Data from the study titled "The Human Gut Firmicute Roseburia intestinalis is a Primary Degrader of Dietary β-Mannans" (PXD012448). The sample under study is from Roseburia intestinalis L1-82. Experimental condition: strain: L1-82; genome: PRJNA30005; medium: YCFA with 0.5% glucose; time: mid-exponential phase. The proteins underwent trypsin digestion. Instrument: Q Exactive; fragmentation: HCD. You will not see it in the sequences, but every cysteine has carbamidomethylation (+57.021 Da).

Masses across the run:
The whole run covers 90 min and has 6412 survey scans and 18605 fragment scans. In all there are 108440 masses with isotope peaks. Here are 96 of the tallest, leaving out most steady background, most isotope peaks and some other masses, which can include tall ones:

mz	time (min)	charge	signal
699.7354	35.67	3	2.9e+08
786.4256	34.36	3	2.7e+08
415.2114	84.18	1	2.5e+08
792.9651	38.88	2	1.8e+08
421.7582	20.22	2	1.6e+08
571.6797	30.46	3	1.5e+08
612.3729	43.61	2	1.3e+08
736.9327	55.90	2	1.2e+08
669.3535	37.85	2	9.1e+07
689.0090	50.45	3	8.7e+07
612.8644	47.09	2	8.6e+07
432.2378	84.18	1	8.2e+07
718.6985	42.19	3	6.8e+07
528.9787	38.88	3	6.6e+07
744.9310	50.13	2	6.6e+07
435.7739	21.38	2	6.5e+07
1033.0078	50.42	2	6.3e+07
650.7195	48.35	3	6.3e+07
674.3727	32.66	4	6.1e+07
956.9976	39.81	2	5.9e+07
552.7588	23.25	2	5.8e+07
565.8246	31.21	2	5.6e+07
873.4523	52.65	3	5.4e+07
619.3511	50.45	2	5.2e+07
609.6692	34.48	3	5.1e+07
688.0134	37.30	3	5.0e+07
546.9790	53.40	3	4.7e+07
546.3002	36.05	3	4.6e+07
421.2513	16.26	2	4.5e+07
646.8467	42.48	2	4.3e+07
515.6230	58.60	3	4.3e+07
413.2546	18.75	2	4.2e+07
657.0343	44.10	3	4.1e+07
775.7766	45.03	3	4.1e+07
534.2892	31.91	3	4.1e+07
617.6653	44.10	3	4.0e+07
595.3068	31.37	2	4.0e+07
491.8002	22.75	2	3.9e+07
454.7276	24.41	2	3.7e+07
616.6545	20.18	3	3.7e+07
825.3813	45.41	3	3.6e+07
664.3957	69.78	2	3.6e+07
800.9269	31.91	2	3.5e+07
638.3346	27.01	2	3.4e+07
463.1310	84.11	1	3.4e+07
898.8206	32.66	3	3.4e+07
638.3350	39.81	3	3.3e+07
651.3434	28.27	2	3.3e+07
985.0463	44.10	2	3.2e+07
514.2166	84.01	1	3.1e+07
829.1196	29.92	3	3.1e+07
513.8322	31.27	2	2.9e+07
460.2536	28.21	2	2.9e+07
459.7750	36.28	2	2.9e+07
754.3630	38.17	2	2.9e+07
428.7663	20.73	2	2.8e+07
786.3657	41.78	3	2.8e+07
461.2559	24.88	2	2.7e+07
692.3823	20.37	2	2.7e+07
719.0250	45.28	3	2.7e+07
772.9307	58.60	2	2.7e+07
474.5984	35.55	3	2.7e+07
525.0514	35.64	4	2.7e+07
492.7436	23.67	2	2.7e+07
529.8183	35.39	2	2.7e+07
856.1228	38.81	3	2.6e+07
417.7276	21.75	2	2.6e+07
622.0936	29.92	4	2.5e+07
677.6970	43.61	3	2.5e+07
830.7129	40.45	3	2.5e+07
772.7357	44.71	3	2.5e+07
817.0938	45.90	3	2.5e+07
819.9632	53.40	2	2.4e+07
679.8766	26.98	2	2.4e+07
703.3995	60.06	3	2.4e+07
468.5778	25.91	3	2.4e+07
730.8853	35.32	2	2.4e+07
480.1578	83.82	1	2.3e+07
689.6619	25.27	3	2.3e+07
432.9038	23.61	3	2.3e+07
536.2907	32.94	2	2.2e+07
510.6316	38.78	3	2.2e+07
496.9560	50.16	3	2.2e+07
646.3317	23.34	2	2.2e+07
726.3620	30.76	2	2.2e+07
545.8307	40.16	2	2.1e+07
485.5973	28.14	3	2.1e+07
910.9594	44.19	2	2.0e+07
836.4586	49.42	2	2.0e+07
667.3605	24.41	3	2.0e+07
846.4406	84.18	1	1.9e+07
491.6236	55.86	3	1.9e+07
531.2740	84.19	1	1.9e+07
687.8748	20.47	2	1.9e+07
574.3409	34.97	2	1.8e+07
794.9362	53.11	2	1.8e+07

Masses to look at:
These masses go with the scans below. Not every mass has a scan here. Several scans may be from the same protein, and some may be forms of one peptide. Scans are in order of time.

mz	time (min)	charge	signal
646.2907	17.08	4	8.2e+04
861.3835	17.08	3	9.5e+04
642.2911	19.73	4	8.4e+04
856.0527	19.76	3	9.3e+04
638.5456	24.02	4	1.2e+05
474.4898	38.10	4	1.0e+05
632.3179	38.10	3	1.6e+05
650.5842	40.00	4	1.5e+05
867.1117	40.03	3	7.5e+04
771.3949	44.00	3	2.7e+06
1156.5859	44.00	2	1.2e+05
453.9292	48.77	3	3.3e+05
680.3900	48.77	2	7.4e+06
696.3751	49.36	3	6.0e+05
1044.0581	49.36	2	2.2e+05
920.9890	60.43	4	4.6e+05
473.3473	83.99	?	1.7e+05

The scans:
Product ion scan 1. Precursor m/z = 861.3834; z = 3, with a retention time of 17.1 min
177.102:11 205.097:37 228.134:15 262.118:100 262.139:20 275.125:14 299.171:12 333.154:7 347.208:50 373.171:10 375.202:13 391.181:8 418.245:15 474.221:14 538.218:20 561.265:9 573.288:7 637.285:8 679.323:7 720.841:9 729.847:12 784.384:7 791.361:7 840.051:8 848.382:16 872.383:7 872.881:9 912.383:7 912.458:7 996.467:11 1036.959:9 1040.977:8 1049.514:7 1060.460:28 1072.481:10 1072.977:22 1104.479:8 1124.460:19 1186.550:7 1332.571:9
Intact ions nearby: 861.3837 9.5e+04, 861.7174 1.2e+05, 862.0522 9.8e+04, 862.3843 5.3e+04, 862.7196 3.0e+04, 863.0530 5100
Explained peaks:
177.102 a2
205.097 b2
228.134 int(GGL)
262.118 b3
262.139 y2
275.125 int(HH)
299.171 int(GGLA)
347.208 a4
373.171 y3-H2O
375.202 b4
391.181 y3
474.221 y4-CH4SO
538.218 y4
561.265 b6
573.288 y5-CH4SO
637.285 y5
679.323 b13 2+
720.841 b14-H2O 2+
729.847 b14 2+
791.361 y7-CH4SO
840.051 p-CH4SO 3+
848.382 y8-CH4SO
912.383 y8
912.458 b9
1049.514 b10
1060.460 y10-CH4SO
1072.481 y20-CH4SO 2+
1072.977 y20-CH4SO 2+ isotope
1104.479 y20 2+
1124.460 y10
1332.571 y13-CH4SO
Possible peptides: {"FGGLADTIHHHGNTPDGM[Oxidation]AVM[Oxidation]EDK": 0.99}
Protein: Aldose 1-epimerase (ROSINTL182_06353, C7G8X7)

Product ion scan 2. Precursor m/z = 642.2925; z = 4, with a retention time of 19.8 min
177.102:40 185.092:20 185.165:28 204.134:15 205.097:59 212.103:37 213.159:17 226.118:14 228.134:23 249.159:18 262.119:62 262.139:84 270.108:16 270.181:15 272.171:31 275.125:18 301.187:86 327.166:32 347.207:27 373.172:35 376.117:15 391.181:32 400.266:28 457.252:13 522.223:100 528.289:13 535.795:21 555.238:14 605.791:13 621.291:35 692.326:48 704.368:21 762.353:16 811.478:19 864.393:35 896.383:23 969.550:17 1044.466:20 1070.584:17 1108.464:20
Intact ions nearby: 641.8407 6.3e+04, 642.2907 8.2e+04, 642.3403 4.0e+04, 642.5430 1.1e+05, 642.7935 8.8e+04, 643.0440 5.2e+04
Relative to scan 1, this peptide measures about 15.99 Da lighter. The peaks in common include that scan's b2, b3, y2 and y3. Shifted by that mass: scan 1's y4 to 522.223, y5 to 621.291, y8 to 896.383, y10 to 1108.464.
Explained peaks:
177.102 a2
205.097 b2
228.134 int(GGL)
262.119 b3
262.139 y2
270.108 int(PDG)
275.125 int(HH)
373.172 y3-H2O
376.117 int(MED)
391.181 y3
522.223 y4
621.291 y5
692.326 y6
864.393 b17 2+
896.383 y8
1044.466 y10-CH4SO
1108.464 y10
Possible peptides: {"FGGLADTIHHHGNTPDGM[Oxidation]AVMEDK": 0.90}
Protein: Aldose 1-epimerase (ROSINTL182_06353, C7G8X7)
Likely co-fragmented peptide: SPEGTGIIAGGPAR, charge 2, m/z 641.84; its peaks: b2 185.092, y5 457.252, y6 528.289, y9 811.478, y11 969.550

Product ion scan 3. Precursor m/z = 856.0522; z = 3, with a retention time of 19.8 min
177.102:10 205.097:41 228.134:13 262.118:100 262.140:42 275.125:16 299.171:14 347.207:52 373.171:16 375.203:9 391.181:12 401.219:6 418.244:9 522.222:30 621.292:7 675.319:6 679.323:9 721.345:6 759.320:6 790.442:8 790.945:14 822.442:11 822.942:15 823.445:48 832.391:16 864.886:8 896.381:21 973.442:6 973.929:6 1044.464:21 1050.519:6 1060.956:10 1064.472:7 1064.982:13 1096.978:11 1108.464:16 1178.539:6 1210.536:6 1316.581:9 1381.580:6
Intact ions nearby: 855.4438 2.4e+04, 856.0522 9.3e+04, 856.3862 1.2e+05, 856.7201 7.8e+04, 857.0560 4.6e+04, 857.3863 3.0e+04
The same neutral mass as scan 2, in a different charge state and at about the same time. The peaks in common include that scan's b2, b3, y2, y3, y4, y5, y8 and y10.
Explained peaks:
177.102 a2
205.097 b2
228.134 int(GGL)
262.118 b3
262.140 y2
275.125 int(HH)
299.171 int(GGLA)
347.207 a4
373.171 y3-H2O
375.203 b4
391.181 y3
522.222 y4
621.292 y5
679.323 b13 2+
759.320 y14 2+
832.391 y8-CH4SO
896.381 y8
973.442 b19 2+
1044.464 y10-CH4SO
1060.956 y19 2+
1108.464 y10
1316.581 y13-CH4SO
Possible peptides: {"FGGLADTIHHHGNTPDGM[Oxidation]AVMEDK": 0.99}
Protein: Aldose 1-epimerase (ROSINTL182_06353, C7G8X7)

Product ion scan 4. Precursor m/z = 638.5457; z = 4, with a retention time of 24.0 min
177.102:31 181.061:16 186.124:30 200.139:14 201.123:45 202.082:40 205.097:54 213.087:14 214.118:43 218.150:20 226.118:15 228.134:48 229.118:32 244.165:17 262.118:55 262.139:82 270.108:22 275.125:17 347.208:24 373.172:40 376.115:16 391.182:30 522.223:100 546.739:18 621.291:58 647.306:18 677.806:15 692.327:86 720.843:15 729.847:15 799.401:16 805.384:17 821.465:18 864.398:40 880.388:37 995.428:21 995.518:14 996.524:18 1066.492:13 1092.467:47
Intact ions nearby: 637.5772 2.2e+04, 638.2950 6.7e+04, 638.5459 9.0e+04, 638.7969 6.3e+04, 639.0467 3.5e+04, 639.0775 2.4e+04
Explained peaks:
177.102 a2
205.097 b2
213.087 int(PD)
228.134 int(GGL)
262.118 b3
262.139 y2
270.108 int(PDG)
275.125 int(HH)
373.172 y3-H2O
376.115 int(MED)
391.182 y3
522.223 y4
546.739 y10 2+
621.291 y5
692.327 y6
720.843 b14-H2O 2+
729.847 b14 2+
864.398 b17 2+
880.388 y8
1092.467 y10
Possible peptides: {"FGGLADTIHHHGNTPDGMAVMEDK isolated at M+1": 0.90}
Protein: Aldose 1-epimerase (ROSINTL182_06353, C7G8X7)

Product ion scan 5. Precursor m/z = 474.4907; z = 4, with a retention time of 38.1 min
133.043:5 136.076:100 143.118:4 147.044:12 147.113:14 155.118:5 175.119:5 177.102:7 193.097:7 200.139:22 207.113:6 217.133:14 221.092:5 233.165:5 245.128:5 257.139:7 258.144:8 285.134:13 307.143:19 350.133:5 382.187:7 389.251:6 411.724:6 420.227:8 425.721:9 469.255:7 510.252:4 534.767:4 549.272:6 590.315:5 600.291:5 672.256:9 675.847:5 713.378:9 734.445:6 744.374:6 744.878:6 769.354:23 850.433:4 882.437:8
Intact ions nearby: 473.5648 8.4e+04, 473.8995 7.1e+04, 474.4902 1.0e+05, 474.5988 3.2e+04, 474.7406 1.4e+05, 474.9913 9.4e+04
Explained peaks:
133.043 immonium C(cam)
136.076 immonium Y
147.113 y1
193.097 int(GY-CO)
217.133 int(PF-CO)
221.092 int(GY)
245.128 int(PF)
257.139 int(FH-CO)
285.134 int(FH)
307.143 y2
350.133 int(GYE)
382.187 int(PFH)
420.227 y3
469.255 int(HFAL)
510.252 y8 2+
549.272 y4
600.291 int(PFHFA)
675.847 y11 2+
713.378 int(PFHFAL)
744.374 y12 2+
744.878 y12 2+ isotope
769.354 y6
882.437 y7
Possible peptides: {"YPFHFALHIGYELCK": 0.99}
Protein: Aldose 1-epimerase (ROSINTL182_06353, C7G8X7)

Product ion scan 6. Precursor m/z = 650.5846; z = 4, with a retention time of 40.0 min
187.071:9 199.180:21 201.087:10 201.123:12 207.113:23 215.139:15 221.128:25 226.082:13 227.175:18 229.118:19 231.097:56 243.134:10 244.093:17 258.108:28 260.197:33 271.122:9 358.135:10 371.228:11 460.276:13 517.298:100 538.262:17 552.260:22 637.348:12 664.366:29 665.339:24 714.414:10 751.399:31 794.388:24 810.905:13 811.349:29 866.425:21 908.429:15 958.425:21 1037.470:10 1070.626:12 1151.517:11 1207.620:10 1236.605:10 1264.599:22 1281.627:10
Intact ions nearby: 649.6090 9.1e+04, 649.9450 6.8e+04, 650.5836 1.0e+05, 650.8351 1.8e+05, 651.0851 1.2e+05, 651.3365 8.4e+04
Explained peaks:
201.087 int(AE)
201.123 int(VE-CO)
215.139 int(TL)
226.082 int(EN-H2O)
229.118 int(VE)
243.134 int(LE)
244.093 int(EN)
258.108 int(GAE)
260.197 y2
271.122 b2-NH3
358.135 int(NEN)
371.228 y3-H2O
460.276 y4
517.298 y5
552.260 b4
637.348 a5
664.366 y6
665.339 b5
751.399 y7
794.388 b6
810.905 b13 2+
866.425 y8
908.429 b7
1037.470 b8
1151.517 b9
1207.620 y11
1236.605 a10
1264.599 b10
Possible peptides: {"MRYTLENENLKVEIDSFGAEIK": 0.99}
Protein: Aldose 1-epimerase (ROSINTL182_06353, C7G8X7)

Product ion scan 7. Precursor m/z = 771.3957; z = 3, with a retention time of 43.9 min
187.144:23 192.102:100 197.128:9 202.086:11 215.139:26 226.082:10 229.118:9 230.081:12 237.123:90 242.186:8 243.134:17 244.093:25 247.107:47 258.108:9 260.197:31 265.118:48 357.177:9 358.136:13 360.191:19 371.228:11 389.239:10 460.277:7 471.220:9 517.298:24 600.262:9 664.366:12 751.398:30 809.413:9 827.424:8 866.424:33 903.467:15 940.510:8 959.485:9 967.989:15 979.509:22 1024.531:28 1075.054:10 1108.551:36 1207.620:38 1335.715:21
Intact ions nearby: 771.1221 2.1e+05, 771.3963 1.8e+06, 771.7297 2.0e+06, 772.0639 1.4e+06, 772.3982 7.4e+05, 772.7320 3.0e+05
Compared with scan 6, the neutral mass is about 287.14 Da lighter. Shared peaks include that scan's y2, y4, y5, y6, y7, y8 and y11. Moved by the same mass: that scan's b4 to 265.118 (b2 here).
Explained peaks:
187.144 int(TL-CO)
197.128 int(TL-H2O)
215.139 int(TL)
226.082 int(EN-H2O)
229.118 int(VE)
237.123 a2
242.186 y2-H2O
243.134 int(LE)
244.093 int(EN)
247.107 b2-H2O
258.108 int(GAE)
260.197 y2
265.118 b2
357.177 int(LEN)
358.136 int(NEN)
360.191 b3-H2O
371.228 y3-H2O
389.239 y3
460.277 y4
471.220 int(NENL)
517.298 y5
664.366 y6
751.398 y7
866.424 y8
903.467 y16 2+
967.989 y17 2+
979.509 y9
1024.531 y18 2+
1075.054 y19 2+
1108.551 y10
1207.620 y11
1335.715 y12
Possible peptides: {"YTLENENLKVEIDSFGAEIK": 0.99}
Protein: Aldose 1-epimerase (ROSINTL182_06353, C7G8X7)

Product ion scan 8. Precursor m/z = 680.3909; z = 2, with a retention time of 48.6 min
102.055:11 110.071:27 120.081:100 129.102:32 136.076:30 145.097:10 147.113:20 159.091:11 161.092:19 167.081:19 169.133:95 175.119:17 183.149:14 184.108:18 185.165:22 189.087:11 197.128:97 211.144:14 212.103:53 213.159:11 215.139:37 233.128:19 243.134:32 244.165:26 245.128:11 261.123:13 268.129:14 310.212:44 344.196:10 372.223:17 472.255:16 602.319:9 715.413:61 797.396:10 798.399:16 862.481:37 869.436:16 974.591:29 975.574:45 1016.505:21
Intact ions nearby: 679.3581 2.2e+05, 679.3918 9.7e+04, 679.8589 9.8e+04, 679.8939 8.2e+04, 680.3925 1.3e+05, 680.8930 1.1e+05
Explained peaks:
120.081 immonium F
129.102 y1-H2O
147.113 y1
161.092 a2
189.087 b2
244.165 y2
268.129 b3-H2O
310.212 int(PVL)
344.196 int(PFV)
372.223 y4
472.255 int(PFVGA)
715.413 y7
862.481 y8
975.574 y9
Possible peptides: {"TSPVLFPFVGAPK": 0.99}
Protein: Aldose 1-epimerase (ROSINTL182_06353, C7G8X7)

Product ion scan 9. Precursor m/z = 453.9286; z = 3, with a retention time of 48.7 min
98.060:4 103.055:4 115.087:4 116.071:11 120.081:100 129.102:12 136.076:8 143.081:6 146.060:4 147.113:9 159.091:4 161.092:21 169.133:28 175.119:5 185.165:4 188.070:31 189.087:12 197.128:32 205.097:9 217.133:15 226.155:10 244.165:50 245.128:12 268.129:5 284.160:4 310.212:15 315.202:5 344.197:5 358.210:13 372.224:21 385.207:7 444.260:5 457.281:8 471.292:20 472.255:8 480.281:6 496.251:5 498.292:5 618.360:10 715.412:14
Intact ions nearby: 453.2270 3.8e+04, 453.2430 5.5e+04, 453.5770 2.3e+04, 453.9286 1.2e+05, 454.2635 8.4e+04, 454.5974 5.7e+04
Same neutral mass as scan 8, in a different charge state and at about the same time. The peaks in common include scan 8's b2, y1, y2, y4 and y7.
Explained peaks:
120.081 immonium F
129.102 y1-H2O
147.113 y1
161.092 a2
169.133 int(PV-CO)
189.087 b2
197.128 int(PV)
217.133 int(FP-CO)
226.155 y2-H2O
244.165 y2
245.128 int(FP)
268.129 b3-H2O
284.160 int(SPV)
310.212 int(PVL)
315.202 y3
344.197 int(PFV)
358.210 y7 2+
372.224 y4
385.207 b4
457.281 int(PVLF)
471.292 y5
472.255 int(PFVGA)
480.281 b5-H2O
498.292 b5
618.360 y6
715.412 y7
Possible peptides: {"TSPVLFPFVGAPK": 0.99}
Protein: Aldose 1-epimerase (ROSINTL182_06353, C7G8X7)

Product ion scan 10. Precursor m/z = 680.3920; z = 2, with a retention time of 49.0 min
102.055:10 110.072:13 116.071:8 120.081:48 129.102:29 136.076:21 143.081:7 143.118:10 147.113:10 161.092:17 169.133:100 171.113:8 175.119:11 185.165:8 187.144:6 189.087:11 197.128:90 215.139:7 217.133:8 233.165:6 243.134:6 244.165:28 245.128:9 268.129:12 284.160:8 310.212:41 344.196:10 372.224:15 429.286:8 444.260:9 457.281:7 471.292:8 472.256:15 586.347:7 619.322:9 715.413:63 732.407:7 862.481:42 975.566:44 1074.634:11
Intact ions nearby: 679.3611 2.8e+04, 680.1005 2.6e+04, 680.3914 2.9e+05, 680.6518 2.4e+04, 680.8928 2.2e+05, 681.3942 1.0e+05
The same precursor as scan 8 and at about the same time. Recurring here: scan 8's b2, y1, y2, y4, y7, y8 and y9.
Explained peaks:
120.081 immonium F
129.102 y1-H2O
147.113 y1
161.092 a2
189.087 b2
244.165 y2
268.129 b3-H2O
284.160 int(SPV)
310.212 int(PVL)
344.196 int(PFV)
372.224 y4
457.281 int(PVLF)
471.292 y5
472.256 int(PFVGA)
586.347 y11 2+
715.413 y7
862.481 y8
975.566 y9
1074.634 y10
Possible peptides: {"TSPVLFPFVGAPK": 0.99}
Protein: Aldose 1-epimerase (ROSINTL182_06353, C7G8X7)

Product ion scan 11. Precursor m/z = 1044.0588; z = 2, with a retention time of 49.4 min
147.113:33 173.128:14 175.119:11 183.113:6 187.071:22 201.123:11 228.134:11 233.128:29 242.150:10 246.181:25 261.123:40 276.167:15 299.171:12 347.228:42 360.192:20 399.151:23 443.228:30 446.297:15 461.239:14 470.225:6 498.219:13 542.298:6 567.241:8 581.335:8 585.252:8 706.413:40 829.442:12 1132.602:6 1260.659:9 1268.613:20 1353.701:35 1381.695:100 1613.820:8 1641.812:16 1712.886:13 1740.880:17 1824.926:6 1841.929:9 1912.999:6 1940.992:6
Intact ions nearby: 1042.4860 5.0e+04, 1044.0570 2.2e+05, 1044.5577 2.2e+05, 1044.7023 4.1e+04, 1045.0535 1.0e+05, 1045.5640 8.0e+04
Explained peaks:
147.113 y1
173.128 int(SL-CO)
183.113 int(SL-H2O)
187.071 int(GE)
201.123 int(SL)
233.128 int(PY-CO)
246.181 y2
261.123 int(PY)
347.228 y3
360.192 int(PYV)
399.151 b4
446.297 y4
461.239 int(PYVT)
470.225 a5
498.219 b5
567.241 b6-H2O
581.335 y10 2+
585.252 b6
706.413 y6
1268.613 b12
1353.701 a13
1381.695 b13
1613.820 a15
1641.812 b15
1712.886 a16
1740.880 b16
1841.929 b17
1912.999 a18
1940.992 b18
Possible peptides: {"[Gln->pyro-Glu]-QTGEVSLLDREGIPYVTVK": 0.99}
Protein: Aldose 1-epimerase (ROSINTL182_06353, C7G8X7)

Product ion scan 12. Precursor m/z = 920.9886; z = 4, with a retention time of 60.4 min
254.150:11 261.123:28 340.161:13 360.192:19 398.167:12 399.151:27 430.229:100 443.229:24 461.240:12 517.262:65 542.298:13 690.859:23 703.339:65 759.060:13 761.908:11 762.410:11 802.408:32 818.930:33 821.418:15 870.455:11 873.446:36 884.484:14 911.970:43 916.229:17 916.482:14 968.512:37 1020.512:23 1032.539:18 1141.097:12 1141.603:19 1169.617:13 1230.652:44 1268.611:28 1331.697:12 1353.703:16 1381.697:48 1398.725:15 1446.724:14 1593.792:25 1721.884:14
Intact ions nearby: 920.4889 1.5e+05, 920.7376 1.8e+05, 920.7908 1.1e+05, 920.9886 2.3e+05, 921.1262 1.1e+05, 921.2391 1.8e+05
Explained peaks:
261.123 int(PY)
360.192 int(PYV)
398.167 b4-H2O
399.151 b4-NH3
430.229 y4
461.240 int(PYVT)
517.262 y5
690.859 b13-H2O 2+
703.339 y6
802.408 y7
870.455 b16-H2O 2+
873.446 y8
916.229 p-NH3 4+
916.482 p-NH3 4+ isotope
1020.512 y9
1141.097 y20 2+
1141.603 y20 2+ isotope
1230.652 y11
1268.611 b12-NH3
1331.697 y12
1381.697 b13-NH3
1398.725 b13
1446.724 y13
1593.792 y14
1721.884 y15
Possible peptides: {"QTGEVSLLDREGIPYVTVKFDTPLFAVWSPEGK isolated at M+2": 0.90}
Protein: Aldose 1-epimerase (ROSINTL182_06353, C7G8X7)

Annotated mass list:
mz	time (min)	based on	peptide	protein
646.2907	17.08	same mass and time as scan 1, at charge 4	FGGLADTIHHHGNTPDGM[Oxidation]AVM[Oxidation]EDK	Aldose 1-epimerase (C7G8X7)
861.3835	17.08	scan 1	FGGLADTIHHHGNTPDGM[Oxidation]AVM[Oxidation]EDK	Aldose 1-epimerase (C7G8X7)
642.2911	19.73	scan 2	FGGLADTIHHHGNTPDGM[Oxidation]AVMEDK	Aldose 1-epimerase (C7G8X7)
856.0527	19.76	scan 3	FGGLADTIHHHGNTPDGM[Oxidation]AVMEDK	Aldose 1-epimerase (C7G8X7)
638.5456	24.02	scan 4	FGGLADTIHHHGNTPDGMAVMEDK isolated at M+1	Aldose 1-epimerase (C7G8X7)
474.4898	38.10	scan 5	YPFHFALHIGYELCK	Aldose 1-epimerase (C7G8X7)
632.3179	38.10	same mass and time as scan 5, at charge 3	YPFHFALHIGYELCK	Aldose 1-epimerase (C7G8X7)
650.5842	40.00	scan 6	MRYTLENENLKVEIDSFGAEIK	Aldose 1-epimerase (C7G8X7)
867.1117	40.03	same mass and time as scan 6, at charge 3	MRYTLENENLKVEIDSFGAEIK	Aldose 1-epimerase (C7G8X7)
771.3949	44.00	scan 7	YTLENENLKVEIDSFGAEIK	Aldose 1-epimerase (C7G8X7)
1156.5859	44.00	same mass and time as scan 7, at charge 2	YTLENENLKVEIDSFGAEIK	Aldose 1-epimerase (C7G8X7)
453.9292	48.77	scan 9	TSPVLFPFVGAPK	Aldose 1-epimerase (C7G8X7)
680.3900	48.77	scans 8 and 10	TSPVLFPFVGAPK	Aldose 1-epimerase (C7G8X7)
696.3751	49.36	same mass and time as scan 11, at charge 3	[Gln->pyro-Glu]-QTGEVSLLDREGIPYVTVK	Aldose 1-epimerase (C7G8X7)
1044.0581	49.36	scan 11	[Gln->pyro-Glu]-QTGEVSLLDREGIPYVTVK	Aldose 1-epimerase (C7G8X7)
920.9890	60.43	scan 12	QTGEVSLLDREGIPYVTVKFDTPLFAVWSPEGK isolated at M+2	Aldose 1-epimerase (C7G8X7)
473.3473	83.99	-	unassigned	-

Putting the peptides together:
- Scans 1, 2, 3, 4, 5, 6, 7, 8, 9, 10, 11 and 12: 7 peptides of Aldose 1-epimerase (ROSINTL182_06353, C7G8X7). These scans cover residues 11-32, 55-67, 115-129, 173-196 and 223-255 of its 302 residues.